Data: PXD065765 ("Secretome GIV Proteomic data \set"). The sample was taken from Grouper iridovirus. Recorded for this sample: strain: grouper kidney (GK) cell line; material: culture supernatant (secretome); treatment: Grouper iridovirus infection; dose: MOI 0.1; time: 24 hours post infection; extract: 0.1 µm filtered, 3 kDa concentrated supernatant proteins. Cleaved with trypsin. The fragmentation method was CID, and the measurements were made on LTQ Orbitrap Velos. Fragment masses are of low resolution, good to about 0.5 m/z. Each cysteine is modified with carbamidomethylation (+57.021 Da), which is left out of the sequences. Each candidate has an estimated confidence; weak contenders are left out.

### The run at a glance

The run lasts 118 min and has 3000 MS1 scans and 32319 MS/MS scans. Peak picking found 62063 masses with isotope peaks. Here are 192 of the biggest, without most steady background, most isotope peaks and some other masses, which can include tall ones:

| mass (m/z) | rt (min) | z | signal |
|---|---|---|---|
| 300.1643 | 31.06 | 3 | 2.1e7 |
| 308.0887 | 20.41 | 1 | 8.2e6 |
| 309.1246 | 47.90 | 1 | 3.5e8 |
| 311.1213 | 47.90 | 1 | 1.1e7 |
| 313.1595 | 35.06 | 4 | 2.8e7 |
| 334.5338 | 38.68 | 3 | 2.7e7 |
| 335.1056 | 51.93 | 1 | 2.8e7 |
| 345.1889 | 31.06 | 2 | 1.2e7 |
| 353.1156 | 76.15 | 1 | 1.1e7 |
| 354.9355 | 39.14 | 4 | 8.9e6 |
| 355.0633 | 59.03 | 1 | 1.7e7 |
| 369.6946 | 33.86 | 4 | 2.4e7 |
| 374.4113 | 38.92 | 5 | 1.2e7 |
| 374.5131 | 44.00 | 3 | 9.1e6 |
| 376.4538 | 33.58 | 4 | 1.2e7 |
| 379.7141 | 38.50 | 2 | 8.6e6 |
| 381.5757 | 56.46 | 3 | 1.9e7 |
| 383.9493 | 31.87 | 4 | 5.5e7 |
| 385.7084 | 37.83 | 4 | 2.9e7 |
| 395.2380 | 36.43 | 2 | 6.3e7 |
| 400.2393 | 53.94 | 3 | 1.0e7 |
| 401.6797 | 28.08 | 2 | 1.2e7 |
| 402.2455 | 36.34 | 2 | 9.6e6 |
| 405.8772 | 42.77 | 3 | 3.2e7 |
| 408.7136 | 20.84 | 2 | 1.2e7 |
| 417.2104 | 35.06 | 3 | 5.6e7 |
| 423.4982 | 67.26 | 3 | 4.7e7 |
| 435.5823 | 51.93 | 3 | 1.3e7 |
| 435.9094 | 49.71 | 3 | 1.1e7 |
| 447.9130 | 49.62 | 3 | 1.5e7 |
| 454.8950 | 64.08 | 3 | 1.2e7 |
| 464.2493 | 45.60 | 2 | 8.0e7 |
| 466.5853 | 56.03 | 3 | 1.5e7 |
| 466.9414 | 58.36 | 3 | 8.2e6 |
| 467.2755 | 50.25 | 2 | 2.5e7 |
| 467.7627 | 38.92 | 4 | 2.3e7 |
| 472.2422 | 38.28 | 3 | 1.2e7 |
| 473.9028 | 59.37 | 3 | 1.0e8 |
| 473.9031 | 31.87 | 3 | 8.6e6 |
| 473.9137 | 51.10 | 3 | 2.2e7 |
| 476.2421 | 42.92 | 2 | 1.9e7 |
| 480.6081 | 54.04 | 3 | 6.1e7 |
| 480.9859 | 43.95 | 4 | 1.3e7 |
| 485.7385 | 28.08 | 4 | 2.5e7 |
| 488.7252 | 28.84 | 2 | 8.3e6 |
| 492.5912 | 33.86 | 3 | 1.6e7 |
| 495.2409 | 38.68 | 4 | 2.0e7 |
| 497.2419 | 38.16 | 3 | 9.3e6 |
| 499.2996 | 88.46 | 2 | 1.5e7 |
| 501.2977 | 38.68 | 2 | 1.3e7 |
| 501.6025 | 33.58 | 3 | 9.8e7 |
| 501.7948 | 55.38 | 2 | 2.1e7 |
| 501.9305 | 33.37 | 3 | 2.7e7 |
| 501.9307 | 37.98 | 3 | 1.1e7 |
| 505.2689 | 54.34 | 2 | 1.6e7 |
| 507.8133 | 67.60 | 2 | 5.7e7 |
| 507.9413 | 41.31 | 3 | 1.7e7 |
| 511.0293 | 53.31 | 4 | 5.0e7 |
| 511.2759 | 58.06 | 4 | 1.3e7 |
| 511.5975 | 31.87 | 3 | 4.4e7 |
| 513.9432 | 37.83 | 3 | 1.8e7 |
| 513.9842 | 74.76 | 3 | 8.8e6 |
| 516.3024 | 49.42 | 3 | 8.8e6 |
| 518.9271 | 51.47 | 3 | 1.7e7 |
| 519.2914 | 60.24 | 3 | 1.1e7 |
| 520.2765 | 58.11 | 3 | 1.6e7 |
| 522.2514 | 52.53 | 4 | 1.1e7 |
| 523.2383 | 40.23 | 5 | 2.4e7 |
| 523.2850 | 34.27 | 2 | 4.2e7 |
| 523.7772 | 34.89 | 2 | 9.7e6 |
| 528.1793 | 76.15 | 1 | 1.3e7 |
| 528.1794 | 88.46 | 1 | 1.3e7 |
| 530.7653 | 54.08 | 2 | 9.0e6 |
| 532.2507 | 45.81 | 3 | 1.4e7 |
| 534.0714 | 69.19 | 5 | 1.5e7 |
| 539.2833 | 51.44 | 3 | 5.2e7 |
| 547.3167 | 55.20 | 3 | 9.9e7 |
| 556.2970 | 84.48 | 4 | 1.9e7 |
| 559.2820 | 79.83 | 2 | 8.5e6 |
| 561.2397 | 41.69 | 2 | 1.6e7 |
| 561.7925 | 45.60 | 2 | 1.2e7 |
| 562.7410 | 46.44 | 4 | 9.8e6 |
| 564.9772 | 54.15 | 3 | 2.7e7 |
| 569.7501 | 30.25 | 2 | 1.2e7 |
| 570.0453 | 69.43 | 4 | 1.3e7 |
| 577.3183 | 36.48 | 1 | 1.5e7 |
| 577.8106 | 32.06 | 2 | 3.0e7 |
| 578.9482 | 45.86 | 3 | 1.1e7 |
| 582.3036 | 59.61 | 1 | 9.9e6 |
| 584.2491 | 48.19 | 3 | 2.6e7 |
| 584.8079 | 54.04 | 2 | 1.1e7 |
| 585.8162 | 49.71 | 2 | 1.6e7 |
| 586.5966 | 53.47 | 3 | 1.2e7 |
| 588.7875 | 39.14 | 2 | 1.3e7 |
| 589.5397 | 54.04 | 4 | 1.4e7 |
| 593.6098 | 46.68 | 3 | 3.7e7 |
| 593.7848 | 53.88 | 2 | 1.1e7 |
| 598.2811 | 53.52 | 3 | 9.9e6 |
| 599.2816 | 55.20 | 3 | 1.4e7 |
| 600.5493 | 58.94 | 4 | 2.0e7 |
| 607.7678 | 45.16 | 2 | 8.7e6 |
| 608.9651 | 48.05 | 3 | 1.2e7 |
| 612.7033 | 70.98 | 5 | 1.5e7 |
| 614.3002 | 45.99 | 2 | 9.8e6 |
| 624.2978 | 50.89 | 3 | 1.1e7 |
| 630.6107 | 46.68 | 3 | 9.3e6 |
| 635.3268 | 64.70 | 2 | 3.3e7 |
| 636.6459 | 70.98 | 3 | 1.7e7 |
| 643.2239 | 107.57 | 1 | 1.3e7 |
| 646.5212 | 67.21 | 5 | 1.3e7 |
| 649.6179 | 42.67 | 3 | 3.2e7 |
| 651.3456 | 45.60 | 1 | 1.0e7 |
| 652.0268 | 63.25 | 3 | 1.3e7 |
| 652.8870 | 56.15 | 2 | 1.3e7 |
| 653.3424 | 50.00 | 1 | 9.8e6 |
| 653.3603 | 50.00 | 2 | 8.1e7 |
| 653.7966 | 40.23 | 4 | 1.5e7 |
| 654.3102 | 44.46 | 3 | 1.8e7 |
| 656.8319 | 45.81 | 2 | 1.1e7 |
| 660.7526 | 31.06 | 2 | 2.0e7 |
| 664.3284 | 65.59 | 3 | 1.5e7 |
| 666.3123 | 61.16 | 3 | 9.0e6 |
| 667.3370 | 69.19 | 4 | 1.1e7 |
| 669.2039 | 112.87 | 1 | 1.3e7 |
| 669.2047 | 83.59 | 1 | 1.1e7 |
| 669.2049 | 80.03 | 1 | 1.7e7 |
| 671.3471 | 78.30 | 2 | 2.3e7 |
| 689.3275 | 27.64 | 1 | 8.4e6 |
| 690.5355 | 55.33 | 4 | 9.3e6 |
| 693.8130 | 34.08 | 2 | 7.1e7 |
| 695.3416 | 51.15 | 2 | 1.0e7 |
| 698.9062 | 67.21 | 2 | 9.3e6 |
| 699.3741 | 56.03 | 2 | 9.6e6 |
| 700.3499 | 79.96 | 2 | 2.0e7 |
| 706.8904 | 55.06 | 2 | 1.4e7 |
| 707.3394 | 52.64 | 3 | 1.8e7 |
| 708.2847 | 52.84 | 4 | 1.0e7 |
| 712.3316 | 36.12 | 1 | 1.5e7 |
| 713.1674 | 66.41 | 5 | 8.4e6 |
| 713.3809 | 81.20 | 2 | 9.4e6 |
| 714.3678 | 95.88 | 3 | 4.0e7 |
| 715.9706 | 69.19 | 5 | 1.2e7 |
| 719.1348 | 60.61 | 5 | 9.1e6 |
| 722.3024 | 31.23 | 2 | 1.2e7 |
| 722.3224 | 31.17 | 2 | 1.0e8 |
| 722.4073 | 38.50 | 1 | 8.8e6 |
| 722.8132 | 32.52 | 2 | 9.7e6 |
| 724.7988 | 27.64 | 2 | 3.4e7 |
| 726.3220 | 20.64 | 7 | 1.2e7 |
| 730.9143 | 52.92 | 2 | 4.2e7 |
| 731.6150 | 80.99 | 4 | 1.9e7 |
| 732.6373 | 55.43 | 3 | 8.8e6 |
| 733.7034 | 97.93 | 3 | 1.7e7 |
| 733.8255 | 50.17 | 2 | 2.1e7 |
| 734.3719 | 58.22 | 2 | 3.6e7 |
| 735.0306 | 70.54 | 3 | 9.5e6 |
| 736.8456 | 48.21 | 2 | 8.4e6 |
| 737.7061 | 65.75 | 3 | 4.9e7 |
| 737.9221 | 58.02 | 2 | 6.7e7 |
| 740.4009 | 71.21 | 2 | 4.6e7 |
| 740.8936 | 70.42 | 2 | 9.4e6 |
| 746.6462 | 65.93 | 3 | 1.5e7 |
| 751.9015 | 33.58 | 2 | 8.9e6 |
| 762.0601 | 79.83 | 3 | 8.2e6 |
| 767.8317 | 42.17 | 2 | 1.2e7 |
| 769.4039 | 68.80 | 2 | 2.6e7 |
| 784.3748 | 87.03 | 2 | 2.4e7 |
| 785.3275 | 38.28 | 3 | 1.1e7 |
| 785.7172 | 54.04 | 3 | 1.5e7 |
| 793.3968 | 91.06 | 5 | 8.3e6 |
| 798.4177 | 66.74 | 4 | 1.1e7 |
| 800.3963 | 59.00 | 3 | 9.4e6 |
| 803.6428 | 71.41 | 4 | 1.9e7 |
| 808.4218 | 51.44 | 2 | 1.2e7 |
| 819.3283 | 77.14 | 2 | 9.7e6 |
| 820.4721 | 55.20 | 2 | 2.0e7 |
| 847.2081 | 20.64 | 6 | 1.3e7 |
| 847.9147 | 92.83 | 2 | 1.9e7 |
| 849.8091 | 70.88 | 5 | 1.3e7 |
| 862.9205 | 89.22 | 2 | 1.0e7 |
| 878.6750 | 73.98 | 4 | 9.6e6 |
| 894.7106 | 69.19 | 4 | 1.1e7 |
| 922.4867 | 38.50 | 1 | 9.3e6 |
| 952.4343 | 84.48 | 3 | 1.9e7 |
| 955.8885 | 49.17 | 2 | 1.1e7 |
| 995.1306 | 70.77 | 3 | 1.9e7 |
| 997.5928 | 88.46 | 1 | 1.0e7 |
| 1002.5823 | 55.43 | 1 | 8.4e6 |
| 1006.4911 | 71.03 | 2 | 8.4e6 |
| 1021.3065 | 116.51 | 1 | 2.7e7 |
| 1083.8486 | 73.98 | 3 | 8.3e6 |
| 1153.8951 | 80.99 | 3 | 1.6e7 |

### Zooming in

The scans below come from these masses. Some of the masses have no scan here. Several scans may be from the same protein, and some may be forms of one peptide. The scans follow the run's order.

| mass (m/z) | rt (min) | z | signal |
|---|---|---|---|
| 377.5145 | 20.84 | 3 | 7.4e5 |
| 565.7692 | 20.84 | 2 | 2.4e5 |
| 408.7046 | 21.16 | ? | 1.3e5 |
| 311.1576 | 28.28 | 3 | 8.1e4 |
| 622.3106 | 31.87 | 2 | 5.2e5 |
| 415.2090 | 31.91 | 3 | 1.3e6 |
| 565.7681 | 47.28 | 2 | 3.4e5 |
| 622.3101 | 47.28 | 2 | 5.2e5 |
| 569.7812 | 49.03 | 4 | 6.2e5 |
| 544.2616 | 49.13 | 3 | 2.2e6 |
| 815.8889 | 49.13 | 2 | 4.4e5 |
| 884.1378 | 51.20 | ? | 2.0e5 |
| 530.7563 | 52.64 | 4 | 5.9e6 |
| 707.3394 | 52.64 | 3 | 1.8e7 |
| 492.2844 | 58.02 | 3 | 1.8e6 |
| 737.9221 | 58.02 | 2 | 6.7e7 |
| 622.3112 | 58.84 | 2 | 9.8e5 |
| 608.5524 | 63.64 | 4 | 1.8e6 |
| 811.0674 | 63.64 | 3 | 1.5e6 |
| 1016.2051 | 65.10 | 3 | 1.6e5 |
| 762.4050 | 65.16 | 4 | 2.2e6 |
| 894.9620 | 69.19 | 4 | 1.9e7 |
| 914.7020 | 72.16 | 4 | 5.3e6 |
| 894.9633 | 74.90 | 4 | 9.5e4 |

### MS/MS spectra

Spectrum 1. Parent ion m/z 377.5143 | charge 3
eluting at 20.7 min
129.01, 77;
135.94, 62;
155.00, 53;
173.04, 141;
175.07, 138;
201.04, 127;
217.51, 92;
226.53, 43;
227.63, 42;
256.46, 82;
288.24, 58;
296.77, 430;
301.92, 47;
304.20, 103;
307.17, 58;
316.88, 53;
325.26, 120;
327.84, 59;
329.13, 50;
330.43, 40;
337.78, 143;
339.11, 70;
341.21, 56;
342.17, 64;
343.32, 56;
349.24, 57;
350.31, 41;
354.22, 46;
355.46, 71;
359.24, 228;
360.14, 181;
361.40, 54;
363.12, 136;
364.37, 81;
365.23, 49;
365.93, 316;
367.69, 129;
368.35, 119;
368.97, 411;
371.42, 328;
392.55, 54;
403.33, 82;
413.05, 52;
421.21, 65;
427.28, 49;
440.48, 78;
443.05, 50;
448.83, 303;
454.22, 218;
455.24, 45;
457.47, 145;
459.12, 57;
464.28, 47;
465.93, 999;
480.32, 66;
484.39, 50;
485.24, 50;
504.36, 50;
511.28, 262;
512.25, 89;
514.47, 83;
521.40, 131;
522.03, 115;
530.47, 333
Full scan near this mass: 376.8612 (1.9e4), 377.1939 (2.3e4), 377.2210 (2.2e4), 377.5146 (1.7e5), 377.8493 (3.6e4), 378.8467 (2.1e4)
Candidates, best first:
  AEKQYGFCK, 0.99
Source protein: Alpha-2-HS-glycoprotein (AHSG, P12763, Bos taurus), a common contaminant
What each peak is:
mz,ion
173.04,a2
201.04,b2
256.46,y4++
307.17,y2
337.78,y5++
454.22,y3
455.24,y3 iso1
465.93,y7++
511.28,y4
512.25,y4 iso1
530.47,y8++

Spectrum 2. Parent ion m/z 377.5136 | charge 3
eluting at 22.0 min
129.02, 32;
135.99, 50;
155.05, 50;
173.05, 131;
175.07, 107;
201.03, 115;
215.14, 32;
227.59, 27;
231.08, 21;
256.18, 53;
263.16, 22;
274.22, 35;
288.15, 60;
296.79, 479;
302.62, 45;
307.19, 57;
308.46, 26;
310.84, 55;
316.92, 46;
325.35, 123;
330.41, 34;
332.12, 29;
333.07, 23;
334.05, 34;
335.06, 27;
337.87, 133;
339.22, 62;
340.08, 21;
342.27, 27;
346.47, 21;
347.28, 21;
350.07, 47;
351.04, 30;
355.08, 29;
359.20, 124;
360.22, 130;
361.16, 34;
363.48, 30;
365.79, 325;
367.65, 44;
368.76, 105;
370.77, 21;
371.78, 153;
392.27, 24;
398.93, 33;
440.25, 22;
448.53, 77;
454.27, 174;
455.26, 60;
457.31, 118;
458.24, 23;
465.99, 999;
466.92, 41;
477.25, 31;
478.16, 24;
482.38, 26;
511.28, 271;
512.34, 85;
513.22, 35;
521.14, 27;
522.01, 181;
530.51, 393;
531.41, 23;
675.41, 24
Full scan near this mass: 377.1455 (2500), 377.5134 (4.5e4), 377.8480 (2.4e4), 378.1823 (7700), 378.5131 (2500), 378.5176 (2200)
Same precursor as scan 1. Shared peaks include that scan's b2, y2, y3, y4, y4++, y5++, y7++ and y8++.
Candidates, best first:
  AEKQYGFCK, 0.99
Source protein: Alpha-2-HS-glycoprotein (AHSG, P12763, Bos taurus), a common contaminant
What each peak is:
mz,ion
173.05,a2
201.03,b2
256.18,y4++
307.19,y2
337.87,y5++
339.22,b6++
371.78,parent-H2O+++
454.27,y3
455.26,y3 iso1
457.31,b4
458.24,b4 iso1
465.99,y7++
511.28,y4
512.34,y4 iso1
530.51,y8++

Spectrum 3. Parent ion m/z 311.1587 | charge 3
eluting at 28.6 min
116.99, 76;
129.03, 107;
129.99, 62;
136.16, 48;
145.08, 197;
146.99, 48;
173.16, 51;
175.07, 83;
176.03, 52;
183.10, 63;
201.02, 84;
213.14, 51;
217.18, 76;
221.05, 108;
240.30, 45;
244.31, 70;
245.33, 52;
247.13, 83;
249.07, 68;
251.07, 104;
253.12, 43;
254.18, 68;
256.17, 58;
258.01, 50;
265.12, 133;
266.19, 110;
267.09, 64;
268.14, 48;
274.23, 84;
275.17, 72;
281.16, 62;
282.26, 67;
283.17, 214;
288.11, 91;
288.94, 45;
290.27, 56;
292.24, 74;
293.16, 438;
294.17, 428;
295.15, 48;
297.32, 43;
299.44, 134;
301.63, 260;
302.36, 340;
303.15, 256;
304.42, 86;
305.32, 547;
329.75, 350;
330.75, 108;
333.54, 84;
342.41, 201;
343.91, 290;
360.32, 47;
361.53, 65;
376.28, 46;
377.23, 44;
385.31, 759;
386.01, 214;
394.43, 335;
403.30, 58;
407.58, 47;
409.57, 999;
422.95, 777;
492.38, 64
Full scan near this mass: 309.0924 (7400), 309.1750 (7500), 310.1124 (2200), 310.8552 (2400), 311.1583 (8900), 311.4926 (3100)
Candidates, best first:
  SGEAFHVGK, 0.99
Source protein: Alpha-2-HS-glycoprotein (AHSG, P12763, Bos taurus), a common contaminant
What each peak is:
mz,ion
145.08,b2
221.05,y4++
274.23,b3
305.32,parent-H2O+++
329.75,y6++
394.43,y7++
422.95,y8++

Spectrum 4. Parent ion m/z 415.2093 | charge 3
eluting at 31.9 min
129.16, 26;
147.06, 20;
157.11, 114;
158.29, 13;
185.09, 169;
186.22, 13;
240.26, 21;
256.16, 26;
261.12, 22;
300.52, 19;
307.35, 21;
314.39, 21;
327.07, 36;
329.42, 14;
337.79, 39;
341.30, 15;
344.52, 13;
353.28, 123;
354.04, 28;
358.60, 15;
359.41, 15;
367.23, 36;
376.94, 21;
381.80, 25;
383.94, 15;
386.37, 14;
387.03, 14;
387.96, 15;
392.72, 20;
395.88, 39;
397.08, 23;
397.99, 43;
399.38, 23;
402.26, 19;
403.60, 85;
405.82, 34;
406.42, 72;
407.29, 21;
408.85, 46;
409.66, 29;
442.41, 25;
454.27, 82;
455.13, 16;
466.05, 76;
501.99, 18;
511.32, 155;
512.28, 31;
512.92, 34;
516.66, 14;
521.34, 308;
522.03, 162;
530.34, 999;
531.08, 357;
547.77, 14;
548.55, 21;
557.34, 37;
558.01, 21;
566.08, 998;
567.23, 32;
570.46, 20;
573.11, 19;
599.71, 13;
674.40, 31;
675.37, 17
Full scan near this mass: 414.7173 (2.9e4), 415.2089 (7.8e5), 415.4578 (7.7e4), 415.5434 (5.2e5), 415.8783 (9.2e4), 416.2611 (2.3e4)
Against scan 1, the neutral mass is about 113.08 Da heavier. Recurring here: that scan's y3, y4, y5++ and y8++.
Candidates, best first:
  LAEKQYGFCK, 0.99
Source protein: Alpha-2-HS-glycoprotein (AHSG, P12763, Bos taurus), a common contaminant
What each peak is:
mz,ion
129.16,y1-H2O
147.06,y1
157.11,a2
185.09,b2
337.79,y5++
367.23,b6++
395.88,b7++
442.41,b4
454.27,y3
455.13,y3 iso1
511.32,y4
512.28,y4 iso1
521.34,y8-H2O++
530.34,y8++
566.08,y9++
674.40,y5
675.37,y5 iso1

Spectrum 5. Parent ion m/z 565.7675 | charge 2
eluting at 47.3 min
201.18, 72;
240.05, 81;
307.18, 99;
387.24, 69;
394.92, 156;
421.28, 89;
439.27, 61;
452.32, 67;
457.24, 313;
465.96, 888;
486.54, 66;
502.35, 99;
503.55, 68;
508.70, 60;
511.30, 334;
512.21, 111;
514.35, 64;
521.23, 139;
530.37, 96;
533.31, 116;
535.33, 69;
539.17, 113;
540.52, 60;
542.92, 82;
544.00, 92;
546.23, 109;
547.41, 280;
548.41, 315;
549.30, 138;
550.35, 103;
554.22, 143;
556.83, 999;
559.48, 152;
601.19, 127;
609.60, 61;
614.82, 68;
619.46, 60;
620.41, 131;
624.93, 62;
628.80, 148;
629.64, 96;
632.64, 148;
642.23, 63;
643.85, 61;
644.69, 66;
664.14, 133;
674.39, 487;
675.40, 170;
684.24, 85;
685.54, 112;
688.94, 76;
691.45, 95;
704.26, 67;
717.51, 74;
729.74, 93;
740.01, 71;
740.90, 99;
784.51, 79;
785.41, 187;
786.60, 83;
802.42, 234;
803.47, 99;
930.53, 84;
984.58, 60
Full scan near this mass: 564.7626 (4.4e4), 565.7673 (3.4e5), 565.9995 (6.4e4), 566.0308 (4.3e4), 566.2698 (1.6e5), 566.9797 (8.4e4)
Same neutral mass as scan 1, at another charge, but 27 min later. The peaks in common include scan 1's b2, y2, y4, y7++ and y8++.
Candidates, best first:
  AEKQYGFCK, 0.99
Source protein: Alpha-2-HS-glycoprotein (AHSG, P12763, Bos taurus), a common contaminant
What each peak is:
mz,ion
201.18,b2
307.18,y2
439.27,b4-H2O
457.24,b4
465.96,y7++
511.30,y4
512.21,y4 iso1
530.37,y8++
556.83,parent-H2O++
620.41,b5
674.39,y5
675.40,y5 iso1
785.41,y6-NH3
786.60,y6-NH3 iso1
802.42,y6
803.47,y6 iso1
930.53,y7
984.58,b8

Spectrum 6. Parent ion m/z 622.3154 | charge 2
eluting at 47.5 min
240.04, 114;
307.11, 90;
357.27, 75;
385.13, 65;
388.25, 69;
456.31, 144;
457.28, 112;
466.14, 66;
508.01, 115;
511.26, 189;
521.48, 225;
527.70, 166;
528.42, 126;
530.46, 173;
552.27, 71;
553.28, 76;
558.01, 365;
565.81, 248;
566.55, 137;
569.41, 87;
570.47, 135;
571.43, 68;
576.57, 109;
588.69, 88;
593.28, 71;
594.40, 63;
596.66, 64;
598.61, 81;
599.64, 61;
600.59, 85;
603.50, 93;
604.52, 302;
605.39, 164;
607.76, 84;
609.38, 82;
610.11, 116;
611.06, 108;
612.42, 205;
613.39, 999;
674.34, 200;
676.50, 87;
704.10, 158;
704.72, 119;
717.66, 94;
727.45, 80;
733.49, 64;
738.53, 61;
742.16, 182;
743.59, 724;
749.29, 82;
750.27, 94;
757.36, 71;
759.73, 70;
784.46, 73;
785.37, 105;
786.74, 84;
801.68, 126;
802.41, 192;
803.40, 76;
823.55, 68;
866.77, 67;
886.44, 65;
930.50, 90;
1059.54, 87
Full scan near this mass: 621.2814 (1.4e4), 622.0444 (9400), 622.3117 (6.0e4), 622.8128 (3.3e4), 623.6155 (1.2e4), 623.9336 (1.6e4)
The same neutral mass as scan 4, in a different charge state, but 16 min later. The peaks in common include that scan's y4, y5, y8++ and y9++.
Candidates, best first:
  LAEKQYGFCK, 0.99
Source protein: Alpha-2-HS-glycoprotein (AHSG, P12763, Bos taurus), a common contaminant
What each peak is:
mz,ion
307.11,y2
511.26,y4
530.46,y8++
552.27,b5-H2O
553.28,b5-NH3
565.81,y9++
570.47,b5
571.43,b5 iso1
613.39,parent-H2O++
674.34,y5
733.49,b6
784.46,y6-H2O
785.37,y6-NH3
802.41,y6
803.40,y6 iso1
930.50,y7
1059.54,y8

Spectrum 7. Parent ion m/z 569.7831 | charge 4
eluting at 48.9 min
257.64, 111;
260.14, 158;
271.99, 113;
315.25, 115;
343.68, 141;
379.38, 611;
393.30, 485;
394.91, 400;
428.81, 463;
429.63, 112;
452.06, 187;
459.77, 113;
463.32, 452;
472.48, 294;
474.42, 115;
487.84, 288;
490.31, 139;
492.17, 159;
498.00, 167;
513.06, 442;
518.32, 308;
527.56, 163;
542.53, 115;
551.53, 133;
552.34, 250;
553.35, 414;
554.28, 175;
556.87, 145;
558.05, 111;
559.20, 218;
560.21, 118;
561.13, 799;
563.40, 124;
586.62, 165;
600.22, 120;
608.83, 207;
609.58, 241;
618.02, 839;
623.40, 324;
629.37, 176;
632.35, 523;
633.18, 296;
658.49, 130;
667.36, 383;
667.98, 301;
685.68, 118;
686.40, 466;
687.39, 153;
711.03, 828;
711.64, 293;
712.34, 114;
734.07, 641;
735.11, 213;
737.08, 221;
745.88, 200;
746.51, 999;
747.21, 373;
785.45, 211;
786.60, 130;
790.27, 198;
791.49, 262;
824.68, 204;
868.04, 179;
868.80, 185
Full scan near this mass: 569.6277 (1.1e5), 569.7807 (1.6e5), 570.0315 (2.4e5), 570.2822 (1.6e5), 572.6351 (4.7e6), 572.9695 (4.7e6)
Candidates, best first:
  RHTFSGVASVESSSGEAFHVGK, 0.90
Source protein: Alpha-2-HS-glycoprotein (AHSG, P12763, Bos taurus), a common contaminant
What each peak is:
mz,ion
315.25,b5++
343.68,b6++
393.30,b7++
428.81,b8++
553.35,y11++
586.62,b11++
618.02,y12++
629.37,b5
658.49,y6 or y13-H2O++
667.36,y13++
686.40,b6
687.39,b6 iso1
711.03,y14++
746.51,y15++
785.45,b7
786.60,b7 iso1
824.68,y17++
868.04,y18++

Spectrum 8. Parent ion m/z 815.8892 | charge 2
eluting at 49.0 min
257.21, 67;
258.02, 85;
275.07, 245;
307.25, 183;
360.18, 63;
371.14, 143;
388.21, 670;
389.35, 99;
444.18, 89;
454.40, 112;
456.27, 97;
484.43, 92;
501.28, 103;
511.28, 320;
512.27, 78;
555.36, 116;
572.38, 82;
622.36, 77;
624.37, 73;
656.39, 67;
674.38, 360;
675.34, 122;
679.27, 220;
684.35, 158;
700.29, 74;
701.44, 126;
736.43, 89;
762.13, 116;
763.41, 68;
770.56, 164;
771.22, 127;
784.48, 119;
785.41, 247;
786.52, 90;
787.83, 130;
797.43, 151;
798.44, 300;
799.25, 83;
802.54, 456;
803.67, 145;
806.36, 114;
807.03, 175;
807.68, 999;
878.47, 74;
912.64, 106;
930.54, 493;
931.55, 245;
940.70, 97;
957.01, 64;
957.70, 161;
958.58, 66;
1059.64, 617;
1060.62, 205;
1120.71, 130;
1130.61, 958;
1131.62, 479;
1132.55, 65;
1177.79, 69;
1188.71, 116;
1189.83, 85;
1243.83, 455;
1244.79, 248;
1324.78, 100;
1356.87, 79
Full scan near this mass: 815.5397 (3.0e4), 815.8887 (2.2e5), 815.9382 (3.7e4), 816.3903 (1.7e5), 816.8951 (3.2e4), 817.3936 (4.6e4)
Against scan 6, this peptide measures about 387.15 Da heavier. Shared peaks include that scan's y2, y4, y5, y6, y7 and y8. Moved by the same mass: scan 6's b5 to 957.70 (b8 here), b6 to 1120.71 (b9 here).
Candidates, best first:
  CNLLAEKQYGFCK, 0.99
Source protein: Alpha-2-HS-glycoprotein (AHSG, P12763, Bos taurus), a common contaminant
What each peak is:
mz,ion
257.21,b2-H2O
275.07,b2
307.25,y2
360.18,a3
371.14,b3-NH3
388.21,b3
389.35,b3 iso1
454.40,y3
484.43,b4-NH3
501.28,b4
511.28,y4
512.27,y4 iso1
555.36,b5-NH3
572.38,b5
622.36,y10++
656.39,y5-H2O
674.38,y5
675.34,y5 iso1
684.35,b6-NH3
701.44,b6
785.41,y6-NH3
786.52,y6-NH3 iso1
802.54,y6
803.67,y6 iso1
807.03,parent-H2O++
930.54,y7
931.55,y7 iso1
957.70,b8
958.58,b8 iso1
1059.64,y8
1060.62,y8 iso1
1120.71,b9
1130.61,y9
1131.62,y9 iso1
1177.79,b10
1243.83,y10
1244.79,y10 iso1
1324.78,b11
1356.87,y11

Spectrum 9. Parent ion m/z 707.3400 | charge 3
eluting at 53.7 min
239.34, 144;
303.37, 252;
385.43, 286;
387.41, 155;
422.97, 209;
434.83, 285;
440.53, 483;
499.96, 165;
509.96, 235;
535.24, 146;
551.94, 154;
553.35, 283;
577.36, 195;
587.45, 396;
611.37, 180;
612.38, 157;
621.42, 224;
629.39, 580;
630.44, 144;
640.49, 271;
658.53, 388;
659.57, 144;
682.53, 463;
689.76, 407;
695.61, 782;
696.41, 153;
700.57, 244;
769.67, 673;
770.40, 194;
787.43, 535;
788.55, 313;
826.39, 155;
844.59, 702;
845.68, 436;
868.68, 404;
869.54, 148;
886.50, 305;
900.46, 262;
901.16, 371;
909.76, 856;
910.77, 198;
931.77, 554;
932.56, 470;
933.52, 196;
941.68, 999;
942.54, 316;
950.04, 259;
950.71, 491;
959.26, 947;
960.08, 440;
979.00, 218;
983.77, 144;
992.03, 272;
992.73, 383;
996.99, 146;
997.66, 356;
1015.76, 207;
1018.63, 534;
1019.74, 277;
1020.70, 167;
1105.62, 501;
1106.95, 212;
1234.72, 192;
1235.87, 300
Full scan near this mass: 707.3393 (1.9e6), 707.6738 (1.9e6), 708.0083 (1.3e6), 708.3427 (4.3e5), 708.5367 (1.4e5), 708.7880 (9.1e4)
Candidates, best first:
  HTFSGVASVESSSGEAFHVGK, 0.99
Source protein: Alpha-2-HS-glycoprotein (AHSG, P12763, Bos taurus), a common contaminant
What each peak is:
mz,ion
239.34,b2
303.37,y3
422.97,y8++
440.53,y4
509.96,y10++
551.94,b11++
553.35,y11++
587.45,y5
611.37,b6-H2O
629.39,b6
630.44,b6 iso1
640.49,y6-H2O
658.53,y6
659.57,y6 iso1
700.57,b7
787.43,y7 or b8
844.59,y8
845.68,y8 iso1
886.50,b9
909.76,b18++
931.77,y9
941.68,y19++
950.04,b19-H2O++
959.26,b19++
992.03,y20++
1018.63,y10
1019.74,y10 iso1
1105.62,y11
1234.72,y12

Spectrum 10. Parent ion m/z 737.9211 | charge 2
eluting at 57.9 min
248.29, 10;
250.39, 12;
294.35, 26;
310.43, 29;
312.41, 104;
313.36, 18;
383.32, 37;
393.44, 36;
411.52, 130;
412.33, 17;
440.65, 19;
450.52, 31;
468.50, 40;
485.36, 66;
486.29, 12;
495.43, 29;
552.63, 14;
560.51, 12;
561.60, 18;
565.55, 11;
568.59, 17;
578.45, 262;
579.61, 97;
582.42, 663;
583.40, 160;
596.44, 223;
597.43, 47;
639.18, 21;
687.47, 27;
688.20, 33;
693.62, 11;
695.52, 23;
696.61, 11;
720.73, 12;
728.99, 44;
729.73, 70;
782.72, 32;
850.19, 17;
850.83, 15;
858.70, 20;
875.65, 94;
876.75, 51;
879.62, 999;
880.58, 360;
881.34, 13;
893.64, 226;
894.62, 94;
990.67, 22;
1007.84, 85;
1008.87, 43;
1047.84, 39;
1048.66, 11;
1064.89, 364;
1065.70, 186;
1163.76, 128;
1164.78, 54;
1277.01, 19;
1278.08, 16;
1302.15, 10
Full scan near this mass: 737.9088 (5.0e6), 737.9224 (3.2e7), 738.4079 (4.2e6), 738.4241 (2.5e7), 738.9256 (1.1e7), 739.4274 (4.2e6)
Candidates, best first:
  TPIVGQPSIPGGPVR, 0.99
Source protein: Alpha-2-HS-glycoprotein (AHSG, P12763, Bos taurus), a common contaminant
What each peak is:
mz,ion
294.35,b3-H2O
312.41,b3
393.44,b4-H2O
411.52,b4
412.33,b4 iso1
450.52,b5-H2O
485.36,y5
486.29,y5 iso1
495.43,y10-H2O++
578.45,b6-H2O
582.42,y6
583.40,y6 iso1
596.44,b6
597.43,b6 iso1
639.18,y13++
687.47,y14++
695.52,y7
696.61,y7 iso1
728.99,parent-H2O++
782.72,y8
875.65,b9-H2O
879.62,y9
880.58,y9 iso1
893.64,b9
894.62,b9 iso1
1007.84,y10
1008.87,y10 iso1
1047.84,b11
1048.66,b11 iso1
1064.89,y11
1065.70,y11 iso1
1163.76,y12
1164.78,y12 iso1

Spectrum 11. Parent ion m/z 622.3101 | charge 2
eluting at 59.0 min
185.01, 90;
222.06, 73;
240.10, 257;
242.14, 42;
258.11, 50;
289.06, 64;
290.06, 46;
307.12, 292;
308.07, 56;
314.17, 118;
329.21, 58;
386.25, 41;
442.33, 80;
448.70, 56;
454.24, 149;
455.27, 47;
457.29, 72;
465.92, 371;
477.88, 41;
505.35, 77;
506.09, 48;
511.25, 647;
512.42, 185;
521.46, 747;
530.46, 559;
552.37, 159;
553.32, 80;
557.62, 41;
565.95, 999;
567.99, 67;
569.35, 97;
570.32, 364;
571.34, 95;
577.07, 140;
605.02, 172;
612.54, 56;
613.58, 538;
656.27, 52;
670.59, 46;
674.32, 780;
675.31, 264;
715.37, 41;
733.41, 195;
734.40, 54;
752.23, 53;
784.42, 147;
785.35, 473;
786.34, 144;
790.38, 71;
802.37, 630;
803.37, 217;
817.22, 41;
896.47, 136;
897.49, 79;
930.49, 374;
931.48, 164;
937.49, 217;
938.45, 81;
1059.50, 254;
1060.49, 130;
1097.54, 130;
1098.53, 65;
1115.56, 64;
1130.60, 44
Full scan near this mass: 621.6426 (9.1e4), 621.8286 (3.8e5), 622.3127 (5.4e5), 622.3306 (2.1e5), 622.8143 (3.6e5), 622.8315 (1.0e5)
Same neutral mass as scan 4, at another charge, but 27 min later. The peaks in common include scan 4's b2, b4, y3, y4, y5, y8++ and y9++.
Candidates, best first:
  LAEKQYGFCK, 0.99
Source protein: Alpha-2-HS-glycoprotein (AHSG, P12763, Bos taurus), a common contaminant
What each peak is:
mz,ion
185.01,b2
289.06,y2-H2O
307.12,y2
314.17,b3
442.33,b4
454.24,y3
455.27,y3 iso1
465.92,y7++
511.25,y4
512.42,y4 iso1
521.46,y8-H2O++
530.46,y8++
552.37,b5-H2O
565.95,y9++
570.32,b5
571.34,b5 iso1
613.58,parent-H2O++
656.27,y5-H2O
674.32,y5
675.31,y5 iso1
715.37,b6-H2O
733.41,b6
734.40,b6 iso1
785.35,y6-NH3
786.34,y6-NH3 iso1
790.38,b7
802.37,y6
803.37,y6 iso1
930.49,y7
931.48,y7 iso1
937.49,b8
938.45,b8 iso1
1059.50,y8
1060.49,y8 iso1
1097.54,b9
1098.53,b9 iso1
1130.60,y9

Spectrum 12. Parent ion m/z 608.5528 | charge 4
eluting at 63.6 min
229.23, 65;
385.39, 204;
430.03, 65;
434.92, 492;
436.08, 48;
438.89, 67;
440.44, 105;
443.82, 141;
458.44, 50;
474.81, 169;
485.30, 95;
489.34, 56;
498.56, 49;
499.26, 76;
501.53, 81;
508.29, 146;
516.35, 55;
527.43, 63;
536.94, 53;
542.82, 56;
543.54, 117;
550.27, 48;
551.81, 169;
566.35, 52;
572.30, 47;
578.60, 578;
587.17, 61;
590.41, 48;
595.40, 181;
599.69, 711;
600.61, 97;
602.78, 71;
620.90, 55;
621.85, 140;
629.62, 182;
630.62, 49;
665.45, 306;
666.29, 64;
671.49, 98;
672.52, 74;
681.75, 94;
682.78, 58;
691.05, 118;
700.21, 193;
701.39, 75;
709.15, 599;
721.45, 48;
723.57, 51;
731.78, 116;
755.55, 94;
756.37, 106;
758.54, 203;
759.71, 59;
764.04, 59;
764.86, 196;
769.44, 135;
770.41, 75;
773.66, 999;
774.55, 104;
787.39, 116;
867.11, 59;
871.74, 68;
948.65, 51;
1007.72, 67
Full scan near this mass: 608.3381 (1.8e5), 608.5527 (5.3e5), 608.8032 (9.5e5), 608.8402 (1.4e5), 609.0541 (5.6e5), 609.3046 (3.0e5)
Relative to scan 9, the neutral mass is about 311.18 Da heavier. The peaks in common include that scan's b11++. Shifted by that mass, divided by the ion's charge: that scan's y10++ to 665.45 (y13++ here), y11++ to 709.15 (y14++ here).
Candidates, best first:
  HTFSGVASVESSSGEAFHVGKTPI, 0.99
Source protein: Alpha-2-HS-glycoprotein (AHSG, P12763, Bos taurus), a common contaminant
What each peak is:
mz,ion
229.23,y2
443.82,b9++
458.44,y4
485.30,y9++
508.29,b10++
551.81,b11++
595.40,b12++
621.85,y12++
665.45,y13++
709.15,y14++
731.78,b15++ or y22+++
758.54,b16-H2O++
769.44,b8-H2O
770.41,b8-H2O iso1
773.66,y15++
787.39,b8

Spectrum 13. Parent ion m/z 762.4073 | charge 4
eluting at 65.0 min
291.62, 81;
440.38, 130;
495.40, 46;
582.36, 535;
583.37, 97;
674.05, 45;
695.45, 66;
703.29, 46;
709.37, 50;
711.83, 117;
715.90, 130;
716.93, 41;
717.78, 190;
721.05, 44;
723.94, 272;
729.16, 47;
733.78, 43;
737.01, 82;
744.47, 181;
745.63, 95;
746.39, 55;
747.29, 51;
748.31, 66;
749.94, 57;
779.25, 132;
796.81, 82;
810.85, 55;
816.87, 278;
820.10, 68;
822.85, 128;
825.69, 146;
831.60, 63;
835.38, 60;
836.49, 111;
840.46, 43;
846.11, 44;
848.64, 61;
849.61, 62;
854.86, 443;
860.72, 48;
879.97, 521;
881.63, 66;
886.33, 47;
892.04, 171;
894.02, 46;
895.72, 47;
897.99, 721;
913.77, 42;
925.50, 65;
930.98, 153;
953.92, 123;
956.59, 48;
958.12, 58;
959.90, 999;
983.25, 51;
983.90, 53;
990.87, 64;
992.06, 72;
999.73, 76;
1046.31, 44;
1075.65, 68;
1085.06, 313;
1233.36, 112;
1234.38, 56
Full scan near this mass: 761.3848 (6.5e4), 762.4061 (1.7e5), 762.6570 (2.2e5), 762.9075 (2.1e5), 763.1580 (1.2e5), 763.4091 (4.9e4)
Candidates, best first:
  VASVESSSGEAFHVGKTPIVGQPSIPGGPVR, 0.99
Source protein: Alpha-2-HS-glycoprotein (AHSG, P12763, Bos taurus), a common contaminant
What each peak is:
mz,ion
291.62,y6++
440.38,y9++
582.36,y6
583.37,y6 iso1
695.45,y7
796.81,y24+++
822.85,b25+++
825.69,y25+++
854.86,b26+++ or y26+++
879.97,y18++
959.90,y29+++
992.06,b20++
1233.36,b25++

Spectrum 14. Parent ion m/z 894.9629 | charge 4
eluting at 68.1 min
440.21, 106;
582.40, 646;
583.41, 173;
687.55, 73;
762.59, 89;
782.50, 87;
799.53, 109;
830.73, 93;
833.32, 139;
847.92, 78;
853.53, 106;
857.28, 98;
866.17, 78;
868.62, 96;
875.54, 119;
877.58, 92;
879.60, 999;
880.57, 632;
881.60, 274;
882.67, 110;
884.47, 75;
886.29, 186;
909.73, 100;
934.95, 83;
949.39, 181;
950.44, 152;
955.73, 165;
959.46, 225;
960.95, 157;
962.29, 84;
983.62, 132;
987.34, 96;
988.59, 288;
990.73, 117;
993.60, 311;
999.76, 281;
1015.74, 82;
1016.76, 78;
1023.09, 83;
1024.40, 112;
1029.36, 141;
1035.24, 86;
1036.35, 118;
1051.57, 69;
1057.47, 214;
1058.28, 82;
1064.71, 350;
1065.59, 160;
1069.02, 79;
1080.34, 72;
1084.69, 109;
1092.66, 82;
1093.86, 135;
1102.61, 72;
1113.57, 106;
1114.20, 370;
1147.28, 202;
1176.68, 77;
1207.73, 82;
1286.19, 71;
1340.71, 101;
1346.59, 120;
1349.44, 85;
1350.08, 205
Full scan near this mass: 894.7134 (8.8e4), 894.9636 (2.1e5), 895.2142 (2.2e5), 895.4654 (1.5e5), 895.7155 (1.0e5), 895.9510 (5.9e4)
Candidates, best first:
  HTFSGVASVESSSGEAFHVGKTPIVGQPSIPGGPVR picked at isotope +1, 0.80
  another sequence or form, 0.20
Source protein: Alpha-2-HS-glycoprotein (AHSG, P12763, Bos taurus), a common contaminant, if the peptide is right
What each peak is:
mz,ion
582.40,y6
583.41,y6 iso1
687.55,y14++
782.50,y8
830.73,y17++
879.60,y9
880.57,y9 iso1
909.73,b18++
1015.74,b10
1051.57,b21++
1064.71,y11
1065.59,y11 iso1
1102.61,b11
1147.28,y35+++
1349.44,b27++

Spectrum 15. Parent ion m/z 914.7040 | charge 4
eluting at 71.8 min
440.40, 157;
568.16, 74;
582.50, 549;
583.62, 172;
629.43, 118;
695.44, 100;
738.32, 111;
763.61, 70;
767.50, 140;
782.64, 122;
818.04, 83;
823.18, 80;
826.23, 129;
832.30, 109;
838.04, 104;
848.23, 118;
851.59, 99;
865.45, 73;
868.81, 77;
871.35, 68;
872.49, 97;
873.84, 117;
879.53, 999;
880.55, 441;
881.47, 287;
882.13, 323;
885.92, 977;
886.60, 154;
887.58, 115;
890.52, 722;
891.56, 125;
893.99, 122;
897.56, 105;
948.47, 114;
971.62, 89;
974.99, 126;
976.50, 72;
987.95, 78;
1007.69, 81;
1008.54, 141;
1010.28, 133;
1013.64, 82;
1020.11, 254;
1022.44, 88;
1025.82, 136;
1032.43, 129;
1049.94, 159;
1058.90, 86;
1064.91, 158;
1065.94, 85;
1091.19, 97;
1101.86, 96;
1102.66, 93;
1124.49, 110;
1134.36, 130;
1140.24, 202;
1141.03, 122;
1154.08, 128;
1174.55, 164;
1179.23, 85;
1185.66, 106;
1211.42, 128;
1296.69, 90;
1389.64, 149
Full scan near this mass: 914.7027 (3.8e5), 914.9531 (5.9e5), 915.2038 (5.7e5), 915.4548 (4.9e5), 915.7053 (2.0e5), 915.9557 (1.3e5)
Candidates, best first:
  HTFSGVASVESSS(+79.97)GEAFHVGKTPIVGQPSIPGGPVR, 0.25
  HTFSGVASVESS(+79.97)SGEAFHVGKTPIVGQPSIPGGPVR, 0.20
  HTFSGVASVES(+79.97)SSGEAFHVGKTPIVGQPSIPGGPVR, 0.15
  HTFSGVAS(+79.97)VESSSGEAFHVGKTPIVGQPSIPGGPVR, 0.05
  another sequence or form, 0.35
The fragments leave the site open.
Source protein: Alpha-2-HS-glycoprotein (AHSG, P12763, Bos taurus), a common contaminant, if the peptide is right
What each peak is for the leading candidate:
mz,ion
440.40,y9++
582.50,y6
583.62,y6 iso1
629.43,b6
695.44,y7
738.32,y15++
782.64,y8
823.18,y24+++
871.35,y18-H2O++
879.53,y9
880.55,y9 iso1
886.60,b9
890.52,parent-H3PO4++++
987.95,b29+++
1007.69,y10
1022.44,y20++
1064.91,y11
1065.94,y11 iso1
1140.24,y34+++
1296.69,b25++
1389.64,b27++

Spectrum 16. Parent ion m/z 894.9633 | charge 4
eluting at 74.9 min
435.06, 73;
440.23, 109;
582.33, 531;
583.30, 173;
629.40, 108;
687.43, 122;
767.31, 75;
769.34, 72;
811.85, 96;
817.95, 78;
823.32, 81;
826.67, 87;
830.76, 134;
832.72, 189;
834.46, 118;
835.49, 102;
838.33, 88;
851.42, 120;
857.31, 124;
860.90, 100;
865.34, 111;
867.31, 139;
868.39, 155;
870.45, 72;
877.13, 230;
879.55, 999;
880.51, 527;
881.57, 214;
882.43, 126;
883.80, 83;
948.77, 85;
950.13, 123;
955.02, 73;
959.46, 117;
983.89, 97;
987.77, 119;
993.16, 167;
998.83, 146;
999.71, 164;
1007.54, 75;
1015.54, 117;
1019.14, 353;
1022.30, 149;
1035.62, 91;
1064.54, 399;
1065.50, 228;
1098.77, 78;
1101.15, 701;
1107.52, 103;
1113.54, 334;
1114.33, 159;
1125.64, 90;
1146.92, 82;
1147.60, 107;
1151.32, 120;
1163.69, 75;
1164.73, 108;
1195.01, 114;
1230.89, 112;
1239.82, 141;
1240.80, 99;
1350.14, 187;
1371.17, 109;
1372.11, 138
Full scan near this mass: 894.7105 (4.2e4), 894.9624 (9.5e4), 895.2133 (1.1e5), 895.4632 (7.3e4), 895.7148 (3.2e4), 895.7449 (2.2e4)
Candidates, best first:
  HTFSGVASVESSSGEAFHVGKTPIVGQPSIPGGPVR picked at isotope +1, 0.85
  another sequence or form, 0.15
Source protein: Alpha-2-HS-glycoprotein (AHSG, P12763, Bos taurus), a common contaminant
What each peak is:
mz,ion
440.23,y9++
582.33,y6
583.30,y6 iso1
629.40,b6
687.43,y14++
769.34,b8-H2O
830.76,y17++
838.33,b25+++
857.31,b26+++
868.39,b9-H2O
879.55,y9
880.51,y9 iso1
948.77,y19++
950.13,b19-H2O++
987.77,b20++
1007.54,y10
1015.54,b10
1022.30,y20++
1064.54,y11
1065.50,y11 iso1
1113.54,y34+++
1163.69,y12

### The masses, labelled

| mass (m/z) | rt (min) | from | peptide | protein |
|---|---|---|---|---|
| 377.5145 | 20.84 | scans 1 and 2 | AEKQYGFCK | AHSG of Bos taurus, a contaminant |
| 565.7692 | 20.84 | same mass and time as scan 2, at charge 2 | AEKQYGFCK | AHSG of Bos taurus, a contaminant |
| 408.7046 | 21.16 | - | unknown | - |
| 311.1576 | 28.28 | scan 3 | SGEAFHVGK | AHSG of Bos taurus, a contaminant |
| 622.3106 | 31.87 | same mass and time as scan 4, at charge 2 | LAEKQYGFCK | AHSG of Bos taurus, a contaminant |
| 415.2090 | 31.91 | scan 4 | LAEKQYGFCK | AHSG of Bos taurus, a contaminant |
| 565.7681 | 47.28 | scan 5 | AEKQYGFCK | AHSG of Bos taurus, a contaminant |
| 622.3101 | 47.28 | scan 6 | LAEKQYGFCK | AHSG of Bos taurus, a contaminant |
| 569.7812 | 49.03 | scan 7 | RHTFSGVASVESSSGEAFHVGK | AHSG of Bos taurus, a contaminant |
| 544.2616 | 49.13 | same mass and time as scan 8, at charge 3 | CNLLAEKQYGFCK | AHSG of Bos taurus, a contaminant |
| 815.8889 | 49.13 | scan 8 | CNLLAEKQYGFCK | AHSG of Bos taurus, a contaminant |
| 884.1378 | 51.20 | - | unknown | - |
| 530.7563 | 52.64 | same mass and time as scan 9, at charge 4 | HTFSGVASVESSSGEAFHVGK | AHSG of Bos taurus, a contaminant |
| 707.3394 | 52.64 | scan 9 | HTFSGVASVESSSGEAFHVGK | AHSG of Bos taurus, a contaminant |
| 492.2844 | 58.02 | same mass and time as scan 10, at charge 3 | TPIVGQPSIPGGPVR | AHSG of Bos taurus, a contaminant |
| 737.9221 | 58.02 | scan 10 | TPIVGQPSIPGGPVR | AHSG of Bos taurus, a contaminant |
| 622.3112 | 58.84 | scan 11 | LAEKQYGFCK | AHSG of Bos taurus, a contaminant |
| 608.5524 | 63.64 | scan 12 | HTFSGVASVESSSGEAFHVGKTPI | AHSG of Bos taurus, a contaminant |
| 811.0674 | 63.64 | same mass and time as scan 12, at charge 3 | HTFSGVASVESSSGEAFHVGKTPI | AHSG of Bos taurus, a contaminant |
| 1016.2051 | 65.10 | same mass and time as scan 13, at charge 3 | VASVESSSGEAFHVGKTPIVGQPSIPGGPVR | AHSG of Bos taurus, a contaminant |
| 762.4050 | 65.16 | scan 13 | VASVESSSGEAFHVGKTPIVGQPSIPGGPVR | AHSG of Bos taurus, a contaminant |
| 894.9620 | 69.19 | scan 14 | HTFSGVASVESSSGEAFHVGKTPIVGQPSIPGGPVR picked at isotope +1 (uncertain) | AHSG of Bos taurus, a contaminant, if the peptide is right |
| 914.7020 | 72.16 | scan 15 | HTFSGVASVESSS(+79.97)GEAFHVGKTPIVGQPSIPGGPVR (only a guess) | AHSG of Bos taurus, a contaminant, if the peptide is right |
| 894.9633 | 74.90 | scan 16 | HTFSGVASVESSSGEAFHVGKTPIVGQPSIPGGPVR picked at isotope +1 | AHSG of Bos taurus, a contaminant |

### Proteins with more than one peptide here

- Scans 1, 2, 3, 4, 5, 6, 7, 8, 9, 10, 11, 12, 13 and 16: 10 peptides of Alpha-2-HS-glycoprotein (AHSG, P12763, Bos taurus), a common contaminant. These scans cover residues 219-231 and 312-348 of its 359 residues. Scans 14 and 15 may belong here too.